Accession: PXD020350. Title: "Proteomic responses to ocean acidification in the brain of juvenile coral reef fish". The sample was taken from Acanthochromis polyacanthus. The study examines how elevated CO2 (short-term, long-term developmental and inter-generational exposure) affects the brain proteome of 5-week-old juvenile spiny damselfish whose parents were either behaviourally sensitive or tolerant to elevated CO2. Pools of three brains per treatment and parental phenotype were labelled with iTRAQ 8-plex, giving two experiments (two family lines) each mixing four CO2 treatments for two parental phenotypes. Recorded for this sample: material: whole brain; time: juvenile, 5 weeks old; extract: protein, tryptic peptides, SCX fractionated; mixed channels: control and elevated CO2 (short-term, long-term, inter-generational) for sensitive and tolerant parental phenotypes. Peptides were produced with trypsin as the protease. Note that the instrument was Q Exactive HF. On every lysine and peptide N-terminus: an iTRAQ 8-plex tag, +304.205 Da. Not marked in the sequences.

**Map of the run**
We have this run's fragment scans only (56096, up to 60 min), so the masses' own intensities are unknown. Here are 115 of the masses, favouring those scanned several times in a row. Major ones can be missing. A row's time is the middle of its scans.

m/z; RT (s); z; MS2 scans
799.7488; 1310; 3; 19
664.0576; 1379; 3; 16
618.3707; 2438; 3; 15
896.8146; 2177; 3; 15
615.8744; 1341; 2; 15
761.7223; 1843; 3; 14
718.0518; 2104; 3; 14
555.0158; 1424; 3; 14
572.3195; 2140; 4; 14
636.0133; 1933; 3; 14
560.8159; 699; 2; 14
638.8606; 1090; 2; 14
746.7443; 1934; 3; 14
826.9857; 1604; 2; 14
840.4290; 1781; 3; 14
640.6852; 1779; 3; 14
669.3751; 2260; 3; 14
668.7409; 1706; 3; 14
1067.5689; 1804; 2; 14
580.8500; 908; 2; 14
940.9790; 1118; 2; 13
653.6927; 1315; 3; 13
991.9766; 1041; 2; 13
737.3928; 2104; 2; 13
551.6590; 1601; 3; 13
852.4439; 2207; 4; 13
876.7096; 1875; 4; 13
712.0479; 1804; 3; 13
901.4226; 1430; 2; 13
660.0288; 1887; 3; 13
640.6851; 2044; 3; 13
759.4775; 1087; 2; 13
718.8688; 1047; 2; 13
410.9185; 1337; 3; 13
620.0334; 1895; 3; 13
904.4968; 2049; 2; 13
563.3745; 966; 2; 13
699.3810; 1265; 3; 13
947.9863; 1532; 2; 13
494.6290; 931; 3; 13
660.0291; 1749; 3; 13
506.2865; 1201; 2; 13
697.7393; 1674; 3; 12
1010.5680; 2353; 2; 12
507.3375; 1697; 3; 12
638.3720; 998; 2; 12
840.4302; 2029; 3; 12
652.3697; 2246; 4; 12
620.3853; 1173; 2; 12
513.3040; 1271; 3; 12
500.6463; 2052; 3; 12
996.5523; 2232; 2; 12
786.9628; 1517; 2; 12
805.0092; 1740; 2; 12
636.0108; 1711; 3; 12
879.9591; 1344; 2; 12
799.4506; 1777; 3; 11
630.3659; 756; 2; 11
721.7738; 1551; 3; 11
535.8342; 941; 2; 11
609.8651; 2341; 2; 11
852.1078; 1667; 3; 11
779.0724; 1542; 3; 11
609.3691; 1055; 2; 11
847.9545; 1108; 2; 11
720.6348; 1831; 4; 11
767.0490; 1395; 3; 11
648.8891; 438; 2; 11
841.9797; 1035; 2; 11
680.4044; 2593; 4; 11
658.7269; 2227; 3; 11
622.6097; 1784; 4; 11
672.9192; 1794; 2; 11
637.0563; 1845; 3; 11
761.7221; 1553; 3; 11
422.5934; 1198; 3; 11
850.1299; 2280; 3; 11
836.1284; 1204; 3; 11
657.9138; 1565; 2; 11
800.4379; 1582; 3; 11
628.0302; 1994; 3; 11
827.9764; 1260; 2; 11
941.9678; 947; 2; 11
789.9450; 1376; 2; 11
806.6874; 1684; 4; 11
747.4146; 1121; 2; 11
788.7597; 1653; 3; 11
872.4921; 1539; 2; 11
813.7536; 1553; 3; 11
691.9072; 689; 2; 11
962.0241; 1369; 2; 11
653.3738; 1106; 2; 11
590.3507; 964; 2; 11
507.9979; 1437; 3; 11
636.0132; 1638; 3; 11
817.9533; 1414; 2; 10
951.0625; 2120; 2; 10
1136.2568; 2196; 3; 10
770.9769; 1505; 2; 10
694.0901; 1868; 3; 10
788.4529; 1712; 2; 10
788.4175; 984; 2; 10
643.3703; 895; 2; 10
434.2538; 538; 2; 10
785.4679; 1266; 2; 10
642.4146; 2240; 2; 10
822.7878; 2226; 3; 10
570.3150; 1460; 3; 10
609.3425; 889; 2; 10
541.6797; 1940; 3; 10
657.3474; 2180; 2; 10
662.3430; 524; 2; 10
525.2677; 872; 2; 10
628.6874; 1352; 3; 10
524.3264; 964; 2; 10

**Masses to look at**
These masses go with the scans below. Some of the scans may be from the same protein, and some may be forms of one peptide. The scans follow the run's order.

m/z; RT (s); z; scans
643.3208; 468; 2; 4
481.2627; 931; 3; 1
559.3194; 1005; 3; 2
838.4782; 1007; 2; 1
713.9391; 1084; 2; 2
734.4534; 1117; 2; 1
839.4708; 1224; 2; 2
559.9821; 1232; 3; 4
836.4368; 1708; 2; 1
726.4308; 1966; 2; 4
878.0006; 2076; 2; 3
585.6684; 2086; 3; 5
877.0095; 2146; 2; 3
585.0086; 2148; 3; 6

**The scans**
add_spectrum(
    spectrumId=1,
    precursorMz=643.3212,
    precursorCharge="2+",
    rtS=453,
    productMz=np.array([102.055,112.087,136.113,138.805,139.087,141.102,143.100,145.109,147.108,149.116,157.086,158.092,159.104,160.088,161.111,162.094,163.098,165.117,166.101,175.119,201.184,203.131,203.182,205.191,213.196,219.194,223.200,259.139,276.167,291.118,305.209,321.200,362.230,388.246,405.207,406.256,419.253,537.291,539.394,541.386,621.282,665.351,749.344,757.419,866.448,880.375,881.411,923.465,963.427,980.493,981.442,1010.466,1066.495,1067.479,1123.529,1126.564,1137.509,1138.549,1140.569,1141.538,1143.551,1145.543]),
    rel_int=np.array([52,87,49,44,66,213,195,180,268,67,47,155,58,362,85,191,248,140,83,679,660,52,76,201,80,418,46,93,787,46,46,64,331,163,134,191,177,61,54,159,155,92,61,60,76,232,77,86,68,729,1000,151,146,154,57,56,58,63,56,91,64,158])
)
Annotated peaks: 175.119 (y1 +R), 276.167 (y2 +T), 405.207 (y3 +E), 621.282 (y5 +SE), 749.344 (y6 +Q), 880.375 (y7 +M), 406.256 (b1 +T), 537.291 (b2 +M), 665.351 (b3 +Q), 881.411 (b5 +SE), 1010.466 (b6 +E), 158.092 (y1-NH3), 259.139 (y2-NH3), 102.055 (immonium E), 112.087 (immonium R-NH3), 305.209 (tag ion)
Candidate: TMQSEETR
Confidence: confident
Other possibilities: none

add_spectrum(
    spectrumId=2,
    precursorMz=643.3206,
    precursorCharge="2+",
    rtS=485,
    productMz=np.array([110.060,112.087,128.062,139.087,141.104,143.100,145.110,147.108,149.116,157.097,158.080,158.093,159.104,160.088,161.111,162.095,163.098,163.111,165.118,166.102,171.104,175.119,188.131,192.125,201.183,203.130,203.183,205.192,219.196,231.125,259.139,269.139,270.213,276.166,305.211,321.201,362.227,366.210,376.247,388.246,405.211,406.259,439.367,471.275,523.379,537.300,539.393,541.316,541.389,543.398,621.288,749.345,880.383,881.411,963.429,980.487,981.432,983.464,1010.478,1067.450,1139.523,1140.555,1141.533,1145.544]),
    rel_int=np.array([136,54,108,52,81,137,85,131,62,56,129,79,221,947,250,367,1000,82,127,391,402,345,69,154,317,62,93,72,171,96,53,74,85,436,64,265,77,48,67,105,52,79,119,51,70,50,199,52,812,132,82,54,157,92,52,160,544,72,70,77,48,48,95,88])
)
The same precursor as scan 1. Shared peaks include scan 1's b2, b6, y1, y2, y3, y5, y6 and y7.
Annotated peaks: 175.119 (y1 +R), 276.166 (y2 +T), 405.211 (y3 +E), 621.288 (y5 +SE), 749.345 (y6 +Q), 880.383 (y7 +M), 406.259 (b1 +T), 537.300 (b2 +M), 1010.478 (b6), 158.093 (y1-NH3), 259.139 (y2-NH3), 112.087 (immonium R-NH3), 305.211 (tag ion)
Candidate: TMQSEETR
Confidence: fairly confident
Other possibilities: none

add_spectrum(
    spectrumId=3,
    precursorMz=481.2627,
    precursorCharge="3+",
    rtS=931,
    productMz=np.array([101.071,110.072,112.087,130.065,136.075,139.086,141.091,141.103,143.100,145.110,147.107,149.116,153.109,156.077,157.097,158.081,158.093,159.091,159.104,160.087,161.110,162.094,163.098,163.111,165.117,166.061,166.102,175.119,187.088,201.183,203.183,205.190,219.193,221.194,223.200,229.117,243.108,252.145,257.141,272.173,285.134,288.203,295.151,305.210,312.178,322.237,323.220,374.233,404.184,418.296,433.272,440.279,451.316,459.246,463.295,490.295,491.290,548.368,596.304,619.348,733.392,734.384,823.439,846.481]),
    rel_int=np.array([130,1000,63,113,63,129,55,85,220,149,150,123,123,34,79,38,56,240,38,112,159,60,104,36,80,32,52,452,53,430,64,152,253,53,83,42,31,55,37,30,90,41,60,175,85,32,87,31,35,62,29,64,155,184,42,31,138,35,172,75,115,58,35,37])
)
Annotated peaks: 175.119 (y1 +R), 312.178 (y2 +H), 459.246 (y3 +F), 596.304 (y4 +H), 823.439 (y6 +NI), 491.290 (b1 +W), 619.348 (b2 +Q), 733.392 (b3 +N), 846.481 (b4 +I), 158.093 (y1-NH3), 295.151 (y2-NH3), 463.295 (a1), 101.071 (immonium Q), 110.072 (immonium H), 112.087 (immonium R-NH3), 159.091 (immonium W), 305.210 (tag ion)
Candidate: WQNIHFHR
Confidence: confident
Other possibilities: none

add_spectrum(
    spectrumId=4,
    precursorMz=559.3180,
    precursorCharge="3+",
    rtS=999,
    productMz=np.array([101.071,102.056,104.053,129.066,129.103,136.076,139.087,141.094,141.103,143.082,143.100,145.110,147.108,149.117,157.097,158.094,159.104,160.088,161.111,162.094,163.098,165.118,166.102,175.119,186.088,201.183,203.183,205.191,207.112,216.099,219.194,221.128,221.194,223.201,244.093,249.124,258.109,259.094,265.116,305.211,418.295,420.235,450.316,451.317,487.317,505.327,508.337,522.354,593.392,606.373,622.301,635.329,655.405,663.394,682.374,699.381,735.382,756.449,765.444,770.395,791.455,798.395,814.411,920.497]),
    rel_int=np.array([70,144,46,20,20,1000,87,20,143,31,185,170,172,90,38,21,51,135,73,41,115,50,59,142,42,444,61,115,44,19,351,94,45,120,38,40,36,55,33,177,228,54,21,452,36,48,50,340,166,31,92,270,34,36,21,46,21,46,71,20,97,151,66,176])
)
Annotated peaks: 451.317 (y1 +K), 522.354 (y2 +A), 593.392 (y3 +A), 756.449 (y4 +Y), 418.295 (b1 +I), 505.327 (b2 +S), 606.373 (b3 +T), 663.394 (b4 +G), 791.455 (b5 +Q), 920.497 (b6 +E), 487.317 (b2-H2O), 101.071 (immonium Q), 102.056 (immonium E), 136.076 (immonium Y), 305.211 (tag ion)
Candidate: ISTGQEYAAK
Confidence: confident
Other possibilities: none

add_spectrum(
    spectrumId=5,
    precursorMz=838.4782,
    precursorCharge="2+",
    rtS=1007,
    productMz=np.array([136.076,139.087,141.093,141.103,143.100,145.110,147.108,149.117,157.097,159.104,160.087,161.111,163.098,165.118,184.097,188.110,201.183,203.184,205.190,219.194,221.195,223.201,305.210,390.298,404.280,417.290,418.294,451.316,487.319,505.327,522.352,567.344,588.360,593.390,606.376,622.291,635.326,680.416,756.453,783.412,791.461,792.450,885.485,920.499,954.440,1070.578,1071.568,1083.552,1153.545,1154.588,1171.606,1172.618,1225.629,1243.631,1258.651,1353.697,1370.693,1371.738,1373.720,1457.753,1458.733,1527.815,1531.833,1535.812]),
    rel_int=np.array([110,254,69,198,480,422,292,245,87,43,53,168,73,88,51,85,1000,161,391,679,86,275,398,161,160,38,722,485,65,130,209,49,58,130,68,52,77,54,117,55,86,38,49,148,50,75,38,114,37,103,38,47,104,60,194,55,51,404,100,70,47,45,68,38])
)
Same neutral mass as scan 4, in a different charge state and at about the same time. Shared peaks include that scan's b2, b3, b5, b6, y1, y2, y3 and y4.
Annotated peaks: 451.316 (y1 +K), 522.352 (y2 +A), 593.390 (y3 +A), 756.453 (y4 +Y), 885.485 (y5 +E), 1070.578 (y7 +GQ), 1171.606 (y8 +T), 1258.651 (y9 +S), 418.294 (b1 +I), 505.327 (b2 +S), 606.376 (b3 +T), 791.461 (b5 +GQ), 920.499 (b6 +E), 1083.552 (b7 +Y), 1154.588 (b8 +A), 1225.629 (b9 +A), 487.319 (b2-H2O), 588.360 (b3-H2O), 390.298 (a1), 136.076 (immonium Y), 305.210 (tag ion), 1172.618 (y8 iso1)
Candidate: ISTGQEYAAK
Confidence: confident
Other possibilities: none

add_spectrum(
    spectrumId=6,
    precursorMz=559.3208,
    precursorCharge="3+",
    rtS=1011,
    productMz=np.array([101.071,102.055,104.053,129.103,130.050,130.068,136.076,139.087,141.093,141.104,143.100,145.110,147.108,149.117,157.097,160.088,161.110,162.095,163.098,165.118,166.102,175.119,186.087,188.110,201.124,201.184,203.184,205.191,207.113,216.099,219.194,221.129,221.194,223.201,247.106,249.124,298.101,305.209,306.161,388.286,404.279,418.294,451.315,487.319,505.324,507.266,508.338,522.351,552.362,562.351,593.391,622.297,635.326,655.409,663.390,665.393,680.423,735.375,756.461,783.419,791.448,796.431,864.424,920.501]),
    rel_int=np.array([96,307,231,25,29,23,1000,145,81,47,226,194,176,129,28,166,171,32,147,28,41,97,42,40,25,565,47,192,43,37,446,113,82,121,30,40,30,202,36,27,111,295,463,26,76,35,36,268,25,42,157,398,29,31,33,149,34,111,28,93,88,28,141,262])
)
The same neutral mass as scan 5, at another charge and at about the same time. Recurring here: scan 5's b1, b2, b5, b6, y1, y2, y3 and y4.
Annotated peaks: 451.315 (y1 +K), 522.351 (y2 +A), 593.391 (y3 +A), 756.461 (y4 +Y), 418.294 (b1 +I), 505.324 (b2 +S), 663.390 (b4 +TG), 791.448 (b5 +Q), 920.501 (b6 +E), 487.319 (b2-H2O), 101.071 (immonium Q), 102.055 (immonium E), 136.076 (immonium Y), 305.209 (tag ion)
Candidate: ISTGQEYAAK
Confidence: confident
Other possibilities: none

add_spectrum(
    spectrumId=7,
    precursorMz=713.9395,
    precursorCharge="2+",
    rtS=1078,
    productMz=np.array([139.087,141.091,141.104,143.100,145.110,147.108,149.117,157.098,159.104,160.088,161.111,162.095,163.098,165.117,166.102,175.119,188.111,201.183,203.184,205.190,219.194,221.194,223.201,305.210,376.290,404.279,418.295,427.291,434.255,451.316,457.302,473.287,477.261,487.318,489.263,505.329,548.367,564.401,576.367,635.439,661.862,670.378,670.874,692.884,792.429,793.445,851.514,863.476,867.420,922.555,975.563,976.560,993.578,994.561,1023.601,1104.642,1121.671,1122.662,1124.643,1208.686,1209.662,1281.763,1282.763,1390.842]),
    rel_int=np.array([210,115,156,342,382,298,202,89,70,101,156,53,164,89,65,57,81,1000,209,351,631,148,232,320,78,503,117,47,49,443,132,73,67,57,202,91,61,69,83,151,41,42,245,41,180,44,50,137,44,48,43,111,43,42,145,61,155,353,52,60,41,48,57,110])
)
Annotated peaks: 451.316 (y1 +K), 564.401 (y2 +L), 635.439 (y3 +A), 851.514 (y5 +TD), 922.555 (y6 +A), 1023.601 (y7 +T), 404.279 (b1 +V), 505.329 (b2 +T), 576.367 (b3 +A), 792.429 (b5 +TD), 863.476 (b6 +A), 976.560 (b7 +L), 487.318 (b2-H2O), 376.290 (a1), 548.367 (a3), 305.210 (tag ion)
Candidate: VTATDALK
Confidence: confident
Other possibilities: none

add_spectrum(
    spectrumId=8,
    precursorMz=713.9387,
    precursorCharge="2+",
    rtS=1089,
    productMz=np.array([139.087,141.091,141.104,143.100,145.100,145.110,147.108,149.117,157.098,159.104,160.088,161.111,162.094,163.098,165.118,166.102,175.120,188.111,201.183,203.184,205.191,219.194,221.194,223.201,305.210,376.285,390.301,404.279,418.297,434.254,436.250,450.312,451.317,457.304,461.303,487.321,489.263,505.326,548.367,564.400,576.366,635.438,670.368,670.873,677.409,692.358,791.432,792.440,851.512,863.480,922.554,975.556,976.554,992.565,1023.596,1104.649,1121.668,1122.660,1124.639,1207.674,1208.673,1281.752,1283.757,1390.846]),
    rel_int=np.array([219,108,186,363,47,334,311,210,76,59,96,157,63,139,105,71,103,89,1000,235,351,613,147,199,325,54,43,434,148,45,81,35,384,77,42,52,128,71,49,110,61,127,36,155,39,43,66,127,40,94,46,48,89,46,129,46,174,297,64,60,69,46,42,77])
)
The same precursor as scan 7 and at about the same time. Shared peaks include that scan's b6, b7, y1, y2, y3, y5, y6 and y7.
Annotated peaks: 451.317 (y1 +K), 564.400 (y2 +L), 635.438 (y3 +A), 851.512 (y5 +TD), 922.554 (y6 +A), 1023.596 (y7 +T), 404.279 (b1 +V), 505.326 (b2 +T), 576.366 (b3 +A), 677.409 (b4 +T), 792.440 (b5 +D), 863.480 (b6 +A), 976.554 (b7 +L), 487.321 (b2-H2O), 376.285 (a1), 548.367 (a3), 305.210 (tag ion)
Candidate: VTATDALK
Confidence: confident
Other possibilities: none

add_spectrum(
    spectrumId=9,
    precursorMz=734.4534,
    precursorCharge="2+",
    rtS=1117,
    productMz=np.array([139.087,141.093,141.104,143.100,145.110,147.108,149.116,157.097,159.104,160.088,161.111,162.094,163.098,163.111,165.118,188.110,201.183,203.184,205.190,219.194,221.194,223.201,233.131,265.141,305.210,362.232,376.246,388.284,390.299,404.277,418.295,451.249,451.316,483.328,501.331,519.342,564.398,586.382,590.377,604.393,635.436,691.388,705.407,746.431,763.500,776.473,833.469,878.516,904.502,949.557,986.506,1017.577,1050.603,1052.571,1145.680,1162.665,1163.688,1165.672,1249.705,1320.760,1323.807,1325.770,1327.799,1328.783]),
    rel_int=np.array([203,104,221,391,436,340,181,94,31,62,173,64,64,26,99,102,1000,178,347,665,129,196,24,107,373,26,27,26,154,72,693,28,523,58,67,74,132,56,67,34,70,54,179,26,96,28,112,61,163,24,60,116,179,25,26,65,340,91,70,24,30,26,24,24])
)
Annotated peaks: 451.316 (y1 +K), 564.398 (y2 +L), 635.436 (y3 +A), 763.500 (y4 +Q), 878.516 (y5 +D), 949.557 (y6 +A), 1050.603 (y7 +T), 418.295 (b1 +I), 519.342 (b2 +T), 590.377 (b3 +A), 705.407 (b4 +D), 833.469 (b5 +Q), 904.502 (b6 +A), 1017.577 (b7 +L), 501.331 (b2-H2O), 390.299 (a1), 305.210 (tag ion)
Candidate: ITADQALK
Confidence: confident
Other possibilities: none

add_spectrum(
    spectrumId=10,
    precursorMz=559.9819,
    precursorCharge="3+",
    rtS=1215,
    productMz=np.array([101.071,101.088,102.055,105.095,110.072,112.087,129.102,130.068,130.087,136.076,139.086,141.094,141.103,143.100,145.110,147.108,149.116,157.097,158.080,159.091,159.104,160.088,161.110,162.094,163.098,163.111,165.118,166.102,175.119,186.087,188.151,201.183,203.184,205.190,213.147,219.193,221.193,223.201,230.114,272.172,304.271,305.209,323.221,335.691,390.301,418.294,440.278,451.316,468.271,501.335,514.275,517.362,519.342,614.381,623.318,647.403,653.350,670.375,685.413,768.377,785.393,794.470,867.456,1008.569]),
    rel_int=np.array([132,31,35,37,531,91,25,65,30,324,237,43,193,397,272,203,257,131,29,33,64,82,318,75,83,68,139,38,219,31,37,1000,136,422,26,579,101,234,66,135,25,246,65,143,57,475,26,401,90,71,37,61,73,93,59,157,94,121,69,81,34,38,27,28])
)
Annotated peaks: 175.119 (y1 +R), 272.172 (y2 +P), 670.375 (y6), 335.691 (y6++), 785.393 (y7 +D), 418.294 (b1 +L), 519.342 (b2 +T), 647.403 (b3 +Q), 794.470 (b4 +F), 1008.569 (b6 +VD), 468.271 (y4-NH3), 653.350 (y6-NH3), 768.377 (y7-NH3), 501.335 (b2-H2O), 390.301 (a1), 101.071 (immonium Q), 112.087 (immonium R-NH3)
Candidate: LTQFVDGQGRPR
Confidence: confident
Other possibilities: none

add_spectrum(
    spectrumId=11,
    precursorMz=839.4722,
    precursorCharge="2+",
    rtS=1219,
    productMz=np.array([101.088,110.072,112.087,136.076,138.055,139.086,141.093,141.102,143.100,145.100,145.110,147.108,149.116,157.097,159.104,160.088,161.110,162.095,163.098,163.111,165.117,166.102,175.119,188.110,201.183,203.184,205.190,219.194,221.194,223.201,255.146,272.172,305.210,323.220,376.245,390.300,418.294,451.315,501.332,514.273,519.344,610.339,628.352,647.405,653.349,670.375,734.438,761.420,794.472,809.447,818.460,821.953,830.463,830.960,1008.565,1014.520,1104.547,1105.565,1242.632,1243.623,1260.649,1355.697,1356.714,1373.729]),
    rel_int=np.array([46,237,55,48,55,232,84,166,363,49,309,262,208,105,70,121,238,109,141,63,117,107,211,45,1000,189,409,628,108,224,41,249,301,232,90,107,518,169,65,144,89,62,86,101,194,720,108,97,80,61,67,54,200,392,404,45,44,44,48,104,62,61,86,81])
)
The same neutral mass as scan 10, at another charge and at about the same time. Recurring here: that scan's b1, b2, b3, b4, b6, y1, y2 and y6.
Annotated peaks: 175.119 (y1 +R), 272.172 (y2 +P), 670.375 (y6), 1260.649 (y11), 418.294 (b1 +L), 519.344 (b2 +T), 647.405 (b3 +Q), 794.472 (b4 +F), 1008.565 (b6 +VD), 255.146 (y2-NH3), 653.349 (y6-NH3), 1014.520 (y9-NH3), 1242.632 (y11-H2O), 1243.623 (y11-NH3), 501.332 (b2-H2O), 390.300 (a1), 830.463 (p-H2O++), 830.960 (p-NH3++), 112.087 (immonium R-NH3)
Candidate: LTQFVDGQGRPR
Confidence: confident
Other possibilities: none

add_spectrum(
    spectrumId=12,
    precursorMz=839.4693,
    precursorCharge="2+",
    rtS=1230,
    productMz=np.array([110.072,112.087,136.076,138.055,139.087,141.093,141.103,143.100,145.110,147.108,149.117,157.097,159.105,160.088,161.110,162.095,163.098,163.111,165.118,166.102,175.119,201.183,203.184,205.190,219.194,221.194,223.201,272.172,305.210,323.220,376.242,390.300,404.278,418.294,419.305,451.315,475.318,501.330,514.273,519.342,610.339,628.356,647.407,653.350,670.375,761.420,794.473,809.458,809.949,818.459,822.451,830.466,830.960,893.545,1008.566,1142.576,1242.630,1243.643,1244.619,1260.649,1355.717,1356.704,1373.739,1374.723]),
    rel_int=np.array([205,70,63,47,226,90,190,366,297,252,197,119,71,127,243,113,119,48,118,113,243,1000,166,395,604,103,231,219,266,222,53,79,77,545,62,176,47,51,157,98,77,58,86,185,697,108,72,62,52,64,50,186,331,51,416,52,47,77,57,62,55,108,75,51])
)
Same neutral mass as scan 10, in a different charge state and at about the same time. The peaks in common include scan 10's b1, b2, b3, b4, b6, y1, y2 and y6.
Annotated peaks: 175.119 (y1 +R), 272.172 (y2 +P), 670.375 (y6), 1260.649 (y11), 418.294 (b1 +L), 519.342 (b2 +T), 647.407 (b3 +Q), 794.473 (b4 +F), 893.545 (b5 +V), 1008.566 (b6 +D), 653.350 (y6-NH3), 1142.576 (y10-NH3), 1242.630 (y11-H2O), 1243.643 (y11-NH3), 501.330 (b2-H2O), 390.300 (a1), 830.466 (p-H2O++), 830.960 (p-NH3++), 112.087 (immonium R-NH3), 305.210 (tag ion)
Candidate: LTQFVDGQGRPR
Confidence: confident
Other possibilities: none

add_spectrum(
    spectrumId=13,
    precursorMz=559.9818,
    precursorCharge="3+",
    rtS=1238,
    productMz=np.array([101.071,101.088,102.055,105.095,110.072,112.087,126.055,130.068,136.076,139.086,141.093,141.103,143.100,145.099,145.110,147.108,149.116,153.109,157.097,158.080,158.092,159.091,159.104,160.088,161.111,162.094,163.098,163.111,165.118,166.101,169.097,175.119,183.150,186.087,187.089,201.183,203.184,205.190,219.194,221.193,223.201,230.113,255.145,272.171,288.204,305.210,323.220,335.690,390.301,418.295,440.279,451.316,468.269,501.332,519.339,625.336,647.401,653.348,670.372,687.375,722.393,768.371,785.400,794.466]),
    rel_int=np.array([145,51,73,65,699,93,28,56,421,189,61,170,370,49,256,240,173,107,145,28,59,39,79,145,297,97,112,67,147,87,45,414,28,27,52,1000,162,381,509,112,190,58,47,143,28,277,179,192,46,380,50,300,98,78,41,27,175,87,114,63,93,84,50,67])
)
Same precursor as scan 10 and at about the same time. Recurring here: that scan's b2, b3, b4, y1, y2, y6, y6++ and y7.
Annotated peaks: 175.119 (y1 +R), 272.171 (y2 +P), 670.372 (y6), 335.690 (y6++), 785.400 (y7 +D), 418.295 (b1 +L), 519.339 (b2 +T), 647.401 (b3 +Q), 794.466 (b4 +F), 158.092 (y1-NH3), 255.145 (y2-NH3), 468.269 (y4-NH3), 653.348 (y6-NH3), 768.371 (y7-NH3), 501.332 (b2-H2O), 390.301 (a1), 101.071 (immonium Q), 112.087 (immonium R-NH3), 305.210 (tag ion)
Candidate: LTQFVDGQGRPR
Confidence: confident
Other possibilities: none

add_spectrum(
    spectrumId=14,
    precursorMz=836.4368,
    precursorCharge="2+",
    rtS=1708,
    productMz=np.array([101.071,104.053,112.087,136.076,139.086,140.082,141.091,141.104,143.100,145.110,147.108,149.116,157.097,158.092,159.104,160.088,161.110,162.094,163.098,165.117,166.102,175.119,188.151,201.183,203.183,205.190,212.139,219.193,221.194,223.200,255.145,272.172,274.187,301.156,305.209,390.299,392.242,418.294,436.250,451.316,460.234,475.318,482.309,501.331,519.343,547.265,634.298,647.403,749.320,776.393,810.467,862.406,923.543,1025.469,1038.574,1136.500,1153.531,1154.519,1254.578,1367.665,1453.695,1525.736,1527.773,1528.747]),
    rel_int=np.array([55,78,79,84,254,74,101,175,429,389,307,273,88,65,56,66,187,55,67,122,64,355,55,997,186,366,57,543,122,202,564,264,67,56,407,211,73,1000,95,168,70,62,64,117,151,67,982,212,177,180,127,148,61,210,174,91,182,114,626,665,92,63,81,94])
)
Annotated peaks: 175.119 (y1 +R), 272.172 (y2 +P), 460.234 (y4 +GM), 547.265 (y5 +S), 634.298 (y6 +S), 749.320 (y7 +D), 862.406 (y8 +I), 1025.469 (y9 +Y), 1153.531 (y10 +Q), 1254.578 (y11 +T), 418.294 (b1 +L), 519.343 (b2 +T), 647.403 (b3 +Q), 810.467 (b4 +Y), 923.543 (b5 +I), 1038.574 (b6 +D), 158.092 (y1-NH3), 255.145 (y2-NH3), 1136.500 (y10-NH3), 501.331 (b2-H2O), 390.299 (a1), 101.071 (immonium Q), 104.053 (immonium M), 112.087 (immonium R-NH3), 136.076 (immonium Y)
Candidate: LTQYIDSSGMPR
Confidence: confident
Other possibilities: none

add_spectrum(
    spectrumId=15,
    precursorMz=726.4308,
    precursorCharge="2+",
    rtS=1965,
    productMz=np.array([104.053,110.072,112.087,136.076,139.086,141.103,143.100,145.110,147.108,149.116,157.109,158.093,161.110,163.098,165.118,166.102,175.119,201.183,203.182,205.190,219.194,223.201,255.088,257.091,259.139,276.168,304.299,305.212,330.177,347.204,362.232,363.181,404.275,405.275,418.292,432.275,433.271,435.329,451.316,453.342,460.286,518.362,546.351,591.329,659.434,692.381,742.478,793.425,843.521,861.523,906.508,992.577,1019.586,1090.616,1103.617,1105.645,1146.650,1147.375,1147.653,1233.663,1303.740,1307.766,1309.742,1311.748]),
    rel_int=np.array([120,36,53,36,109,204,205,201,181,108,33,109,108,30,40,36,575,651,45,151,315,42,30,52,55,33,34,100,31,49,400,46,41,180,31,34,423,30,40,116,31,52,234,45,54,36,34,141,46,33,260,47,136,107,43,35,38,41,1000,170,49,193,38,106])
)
Annotated peaks: 175.119 (y1 +R), 276.168 (y2 +T), 347.204 (y3 +A), 460.286 (y4 +L), 591.329 (y5 +M), 692.381 (y6 +T), 793.425 (y7 +T), 906.508 (y8 +L), 1019.586 (y9 +I), 1090.616 (y10 +A), 362.232 (b1 +G), 433.271 (b2 +A), 546.351 (b3 +I), 659.434 (b4 +L), 861.523 (b6 +TT), 992.577 (b7 +M), 1105.645 (b8 +L), 157.109 (y1-H2O), 158.093 (y1-NH3), 259.139 (y2-NH3), 330.177 (y3-NH3), 742.478 (b5-H2O), 843.521 (b6-H2O), 405.275 (a2), 518.362 (a3), 104.053 (immonium M), 112.087 (immonium R-NH3), 305.212 (tag ion)
Candidate: GAILTTMLATR
Confidence: confident
Other possibilities: none

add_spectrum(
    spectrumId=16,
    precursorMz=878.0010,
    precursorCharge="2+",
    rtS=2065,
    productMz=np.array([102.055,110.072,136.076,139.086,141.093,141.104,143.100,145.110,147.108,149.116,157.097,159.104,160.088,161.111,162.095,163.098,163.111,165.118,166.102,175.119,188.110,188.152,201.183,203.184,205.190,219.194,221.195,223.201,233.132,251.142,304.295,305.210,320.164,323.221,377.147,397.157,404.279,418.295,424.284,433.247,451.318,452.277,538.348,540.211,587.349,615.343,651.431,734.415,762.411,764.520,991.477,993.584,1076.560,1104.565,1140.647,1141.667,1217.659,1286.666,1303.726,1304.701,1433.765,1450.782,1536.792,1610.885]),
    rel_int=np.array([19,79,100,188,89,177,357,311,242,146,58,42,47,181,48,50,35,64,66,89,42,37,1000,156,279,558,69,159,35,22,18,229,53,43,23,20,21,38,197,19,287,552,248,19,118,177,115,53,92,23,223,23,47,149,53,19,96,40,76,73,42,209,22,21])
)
Annotated peaks: 451.318 (y1 +K), 538.348 (y2 +S), 651.431 (y3 +L), 764.520 (y4 +L), 993.584 (y6 +DN), 1140.647 (y7 +F), 1303.726 (y8 +Y), 452.277 (b1 +F), 615.343 (b2 +Y), 762.411 (b3 +F), 991.477 (b5 +DN), 1104.565 (b6 +L), 1217.659 (b7 +L), 1304.701 (b8 +S), 1286.666 (b8-H2O), 424.284 (a1), 587.349 (a2), 734.415 (a3), 377.147 (FDN internal), 540.211 (YFDN internal), 136.076 (immonium Y), 305.210 (tag ion)
Candidate: FYFDNLLSK
Confidence: confident
Other possibilities: none

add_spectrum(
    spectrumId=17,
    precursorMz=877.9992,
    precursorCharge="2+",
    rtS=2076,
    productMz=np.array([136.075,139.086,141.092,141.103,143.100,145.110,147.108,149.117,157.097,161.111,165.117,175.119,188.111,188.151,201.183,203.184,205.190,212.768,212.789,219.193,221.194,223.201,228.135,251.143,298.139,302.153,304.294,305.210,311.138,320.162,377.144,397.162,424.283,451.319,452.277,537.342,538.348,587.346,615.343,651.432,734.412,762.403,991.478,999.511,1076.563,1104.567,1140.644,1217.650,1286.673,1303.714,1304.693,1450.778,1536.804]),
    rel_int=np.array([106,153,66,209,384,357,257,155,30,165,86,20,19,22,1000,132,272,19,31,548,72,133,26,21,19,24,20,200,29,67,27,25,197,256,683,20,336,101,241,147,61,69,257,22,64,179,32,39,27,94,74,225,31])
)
Same precursor as scan 16 and at about the same time. Shared peaks include that scan's b6, b7, b8, y1, y2, y3, y7 and y8.
Annotated peaks: 451.319 (y1 +K), 538.348 (y2 +S), 651.432 (y3 +L), 1140.644 (y7), 1303.714 (y8 +Y), 452.277 (b1 +F), 615.343 (b2 +Y), 762.403 (b3 +F), 991.478 (b5 +DN), 1104.567 (b6 +L), 1217.650 (b7 +L), 1304.693 (b8 +S), 1286.673 (b8-H2O), 424.283 (a1), 587.346 (a2), 734.412 (a3), 1076.563 (a6), 377.144 (FDN internal), 136.075 (immonium Y), 305.210 (tag ion)
Candidate: FYFDNLLSK
Confidence: confident
Other possibilities: none

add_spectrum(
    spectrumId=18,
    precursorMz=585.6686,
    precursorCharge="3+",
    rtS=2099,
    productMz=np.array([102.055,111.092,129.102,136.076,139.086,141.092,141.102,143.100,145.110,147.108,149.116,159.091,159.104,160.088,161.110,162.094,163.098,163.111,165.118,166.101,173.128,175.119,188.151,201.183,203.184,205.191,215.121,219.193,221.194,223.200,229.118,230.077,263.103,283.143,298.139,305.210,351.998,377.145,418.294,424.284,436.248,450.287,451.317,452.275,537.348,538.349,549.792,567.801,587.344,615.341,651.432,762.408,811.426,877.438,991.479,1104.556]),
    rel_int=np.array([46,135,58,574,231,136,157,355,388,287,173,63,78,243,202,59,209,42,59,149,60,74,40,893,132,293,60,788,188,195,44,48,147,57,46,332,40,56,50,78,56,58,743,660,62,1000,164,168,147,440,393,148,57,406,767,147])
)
Same neutral mass as scan 17, in a different charge state and at about the same time. The peaks in common include scan 17's b1, b2, b3, b5, b6, y1, y2 and y3.
Annotated peaks: 451.317 (y1 +K), 538.349 (y2 +S), 651.432 (y3 +L), 452.275 (b1 +F), 615.341 (b2 +Y), 762.408 (b3 +F), 877.438 (b4 +D), 991.479 (b5 +N), 1104.556 (b6 +L), 424.284 (a1), 587.344 (a2), 230.077 (DN internal), 263.103 (FD internal), 377.145 (FDN internal), 136.076 (immonium Y), 305.210 (tag ion)
Candidate: FYFDNLLSK
Confidence: confident
Other possibilities: none

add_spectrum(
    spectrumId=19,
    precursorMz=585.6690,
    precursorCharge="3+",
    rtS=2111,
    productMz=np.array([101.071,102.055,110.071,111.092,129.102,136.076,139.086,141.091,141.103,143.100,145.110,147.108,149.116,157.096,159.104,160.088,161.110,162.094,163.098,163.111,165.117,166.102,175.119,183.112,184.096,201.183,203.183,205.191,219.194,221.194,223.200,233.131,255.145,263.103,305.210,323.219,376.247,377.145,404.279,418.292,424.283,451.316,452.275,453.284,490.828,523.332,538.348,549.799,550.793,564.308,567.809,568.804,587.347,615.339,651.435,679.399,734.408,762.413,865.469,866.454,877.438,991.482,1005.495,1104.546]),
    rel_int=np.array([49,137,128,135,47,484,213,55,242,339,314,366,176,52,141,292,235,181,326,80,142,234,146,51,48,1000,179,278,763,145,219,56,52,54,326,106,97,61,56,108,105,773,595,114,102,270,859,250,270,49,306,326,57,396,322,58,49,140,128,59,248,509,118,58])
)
The same precursor as scan 18 and at about the same time. The peaks in common include that scan's b2, b3, b4, b5, b6, y1, y2 and y3.
Annotated peaks: 451.316 (y1 +K), 538.348 (y2 +S), 651.435 (y3 +L), 452.275 (b1 +F), 615.339 (b2 +Y), 762.413 (b3 +F), 877.438 (b4 +D), 991.482 (b5 +N), 1104.546 (b6 +L), 424.283 (a1), 587.347 (a2), 734.408 (a3), 377.145 (FDN internal), 136.076 (immonium Y), 305.210 (tag ion)
Candidate: FYFDNLLSK
Confidence: confident
Other possibilities: none

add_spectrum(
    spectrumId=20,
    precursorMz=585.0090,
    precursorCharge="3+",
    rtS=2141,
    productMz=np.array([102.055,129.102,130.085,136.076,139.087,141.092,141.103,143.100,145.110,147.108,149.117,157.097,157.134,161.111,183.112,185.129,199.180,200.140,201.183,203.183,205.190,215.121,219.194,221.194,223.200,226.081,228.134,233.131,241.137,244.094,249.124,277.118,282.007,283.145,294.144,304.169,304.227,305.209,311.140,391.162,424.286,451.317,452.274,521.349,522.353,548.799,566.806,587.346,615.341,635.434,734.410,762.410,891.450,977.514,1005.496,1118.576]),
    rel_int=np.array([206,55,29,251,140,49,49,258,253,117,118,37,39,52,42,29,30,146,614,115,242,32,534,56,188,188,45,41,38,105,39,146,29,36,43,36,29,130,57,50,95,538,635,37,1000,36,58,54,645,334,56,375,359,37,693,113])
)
Annotated peaks: 451.317 (y1 +K), 522.353 (y2 +A), 635.434 (y3 +L), 452.274 (b1 +F), 615.341 (b2 +Y), 762.410 (b3 +F), 891.450 (b4 +E), 1005.496 (b5 +N), 1118.576 (b6 +L), 424.286 (a1), 587.346 (a2), 734.410 (a3), 157.134 (LA-CO internal), 185.129 (LA internal), 200.140 (NL-CO internal), 226.081 (EN-H2O internal), 228.134 (NL internal), 244.094 (EN internal), 249.124 (FE-CO internal), 277.118 (FE internal), 283.145 (YF-CO internal), 311.140 (YF internal), 391.162 (FEN internal), 102.055 (immonium E), 136.076 (immonium Y), 305.209 (tag ion)
Candidate: FYFENLLAK
Confidence: confident
Other possibilities: none

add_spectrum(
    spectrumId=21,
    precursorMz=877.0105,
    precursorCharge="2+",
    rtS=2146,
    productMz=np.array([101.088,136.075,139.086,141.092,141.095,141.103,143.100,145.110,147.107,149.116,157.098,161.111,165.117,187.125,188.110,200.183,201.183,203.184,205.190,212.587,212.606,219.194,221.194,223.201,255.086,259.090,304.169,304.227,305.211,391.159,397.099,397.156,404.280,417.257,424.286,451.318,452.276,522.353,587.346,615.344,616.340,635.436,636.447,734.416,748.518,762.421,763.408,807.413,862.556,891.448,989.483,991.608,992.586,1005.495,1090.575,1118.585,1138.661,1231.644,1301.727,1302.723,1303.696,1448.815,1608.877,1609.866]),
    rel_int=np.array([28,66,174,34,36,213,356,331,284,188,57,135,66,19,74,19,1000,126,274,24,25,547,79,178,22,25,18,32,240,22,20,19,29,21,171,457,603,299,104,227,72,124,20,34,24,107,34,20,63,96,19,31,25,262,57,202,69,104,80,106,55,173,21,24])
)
Same neutral mass as scan 20, at another charge and at about the same time. Recurring here: scan 20's b2, b3, b4, b5, b6, y1, y2 and y3.
Annotated peaks: 451.318 (y1 +K), 522.353 (y2 +A), 635.436 (y3 +L), 748.518 (y4 +L), 862.556 (y5 +N), 991.608 (y6 +E), 1138.661 (y7 +F), 1301.727 (y8 +Y), 452.276 (b1 +F), 615.344 (b2 +Y), 762.421 (b3 +F), 891.448 (b4 +E), 1005.495 (b5 +N), 1118.585 (b6 +L), 1231.644 (b7 +L), 1302.723 (b8 +A), 424.286 (a1), 587.346 (a2), 734.416 (a3), 1090.575 (a6), 391.159 (FEN internal), 136.075 (immonium Y), 305.211 (tag ion)
Candidate: FYFENLLAK
Confidence: confident
Other possibilities: none

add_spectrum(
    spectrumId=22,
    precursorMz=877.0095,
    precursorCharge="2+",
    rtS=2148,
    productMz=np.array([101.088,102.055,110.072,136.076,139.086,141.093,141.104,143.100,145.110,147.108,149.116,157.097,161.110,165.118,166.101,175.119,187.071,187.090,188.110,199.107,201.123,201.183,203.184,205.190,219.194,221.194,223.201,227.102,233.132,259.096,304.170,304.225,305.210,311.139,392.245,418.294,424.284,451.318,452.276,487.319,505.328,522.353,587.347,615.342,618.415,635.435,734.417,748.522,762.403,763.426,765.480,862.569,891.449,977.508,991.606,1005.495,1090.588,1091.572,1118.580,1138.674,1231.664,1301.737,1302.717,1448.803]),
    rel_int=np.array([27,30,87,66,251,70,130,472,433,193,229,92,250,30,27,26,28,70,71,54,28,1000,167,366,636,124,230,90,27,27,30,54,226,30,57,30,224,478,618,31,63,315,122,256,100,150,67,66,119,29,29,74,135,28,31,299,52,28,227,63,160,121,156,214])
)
Same neutral mass as scan 20, in a different charge state and at about the same time. Shared peaks include scan 20's b2, b3, b4, b5, b6, y1, y2 and y3.
Annotated peaks: 451.318 (y1 +K), 522.353 (y2 +A), 635.435 (y3 +L), 748.522 (y4 +L), 862.569 (y5 +N), 991.606 (y6 +E), 1138.674 (y7 +F), 1301.737 (y8 +Y), 452.276 (b1 +F), 615.342 (b2 +Y), 762.403 (b3 +F), 891.449 (b4 +E), 1005.495 (b5 +N), 1118.580 (b6 +L), 1231.664 (b7 +L), 505.328 (y2-NH3), 618.415 (y3-NH3), 424.284 (a1), 587.347 (a2), 734.417 (a3), 1090.588 (a6), 102.055 (immonium E), 136.076 (immonium Y), 305.210 (tag ion)
Candidate: FYFENLLAK
Confidence: confident
Other possibilities: none

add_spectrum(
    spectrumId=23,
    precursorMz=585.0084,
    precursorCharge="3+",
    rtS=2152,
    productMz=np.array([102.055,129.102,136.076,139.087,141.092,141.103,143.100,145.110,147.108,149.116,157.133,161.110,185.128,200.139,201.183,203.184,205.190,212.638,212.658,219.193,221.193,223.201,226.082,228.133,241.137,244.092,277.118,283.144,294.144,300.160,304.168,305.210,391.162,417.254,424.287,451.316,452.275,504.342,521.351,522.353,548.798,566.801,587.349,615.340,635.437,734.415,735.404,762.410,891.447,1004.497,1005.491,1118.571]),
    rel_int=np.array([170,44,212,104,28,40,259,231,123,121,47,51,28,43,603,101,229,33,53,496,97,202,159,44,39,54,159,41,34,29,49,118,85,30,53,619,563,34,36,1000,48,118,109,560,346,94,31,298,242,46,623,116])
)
The same neutral mass as scan 22, in a different charge state and at about the same time. Shared peaks include scan 22's b2, b3, b4, b5, b6, y1, y2 and y3.
Annotated peaks: 451.316 (y1 +K), 522.353 (y2 +A), 635.437 (y3 +L), 452.275 (b1 +F), 615.340 (b2 +Y), 762.410 (b3 +F), 891.447 (b4 +E), 1005.491 (b5 +N), 1118.571 (b6 +L), 504.342 (y2-H2O), 424.287 (a1), 587.349 (a2), 734.415 (a3), 157.133 (LA-CO internal), 185.128 (LA internal), 200.139 (NL-CO internal), 226.082 (EN-H2O internal), 228.133 (NL internal), 244.092 (EN internal), 277.118 (FE internal), 102.055 (immonium E), 136.076 (immonium Y), 305.210 (tag ion)
Candidate: FYFENLLAK
Confidence: confident
Other possibilities: none

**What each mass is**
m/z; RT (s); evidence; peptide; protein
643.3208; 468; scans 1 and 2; TMQSEETR; a variant or close relative of calcium/calmodulin-dependent protein kinase (A0A3Q1GVM2)
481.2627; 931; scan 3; WQNIHFHR; a variant or close relative of calcium/calmodulin-dependent protein kinase (A0A3Q1GVM2)
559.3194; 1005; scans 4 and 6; ISTGQEYAAK; a variant or close relative of calcium/calmodulin-dependent protein kinase (A0A3Q1GVM2)
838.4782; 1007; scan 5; ISTGQEYAAK; a variant or close relative of calcium/calmodulin-dependent protein kinase (A0A3Q1GVM2)
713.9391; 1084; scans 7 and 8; VTATDALK; a variant or close relative of calcium/calmodulin-dependent protein kinase (A0A3Q1GVM2)
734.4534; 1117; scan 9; ITADQALK; a variant or close relative of calcium/calmodulin-dependent protein kinase (A0A3Q1GVM2)
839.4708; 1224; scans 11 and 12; LTQFVDGQGRPR; a variant or close relative of calcium/calmodulin-dependent protein kinase (A0A3Q1GVM2)
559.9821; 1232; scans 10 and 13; LTQFVDGQGRPR; a variant or close relative of calcium/calmodulin-dependent protein kinase (A0A3Q1GVM2)
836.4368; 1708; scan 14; LTQYIDSSGMPR; a variant or close relative of calcium/calmodulin-dependent protein kinase (A0A3Q1GVM2)
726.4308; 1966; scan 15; GAILTTMLATR; a variant or close relative of calcium/calmodulin-dependent protein kinase (A0A3Q1GVM2)
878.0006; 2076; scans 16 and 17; FYFDNLLSK; a variant or close relative of calcium/calmodulin-dependent protein kinase (A0A3Q1GVM2)
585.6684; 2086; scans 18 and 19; FYFDNLLSK; a variant or close relative of calcium/calmodulin-dependent protein kinase (A0A3Q1GVM2)
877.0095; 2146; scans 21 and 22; FYFENLLAK; a variant or close relative of calcium/calmodulin-dependent protein kinase (A0A3Q1GVM2)
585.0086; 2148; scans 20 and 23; FYFENLLAK; a variant or close relative of calcium/calmodulin-dependent protein kinase (A0A3Q1GVM2)

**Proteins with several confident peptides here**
- Scans 1, 2, 3, 4, 5, 6, 7, 8, 9, 10, 11, 12, 13, 14, 15, 16, 17, 18, 19, 20, 21, 22 and 23: 10 peptides of calcium/calmodulin-dependent protein kinase (A0A3Q1GVM2) or of its close relatives.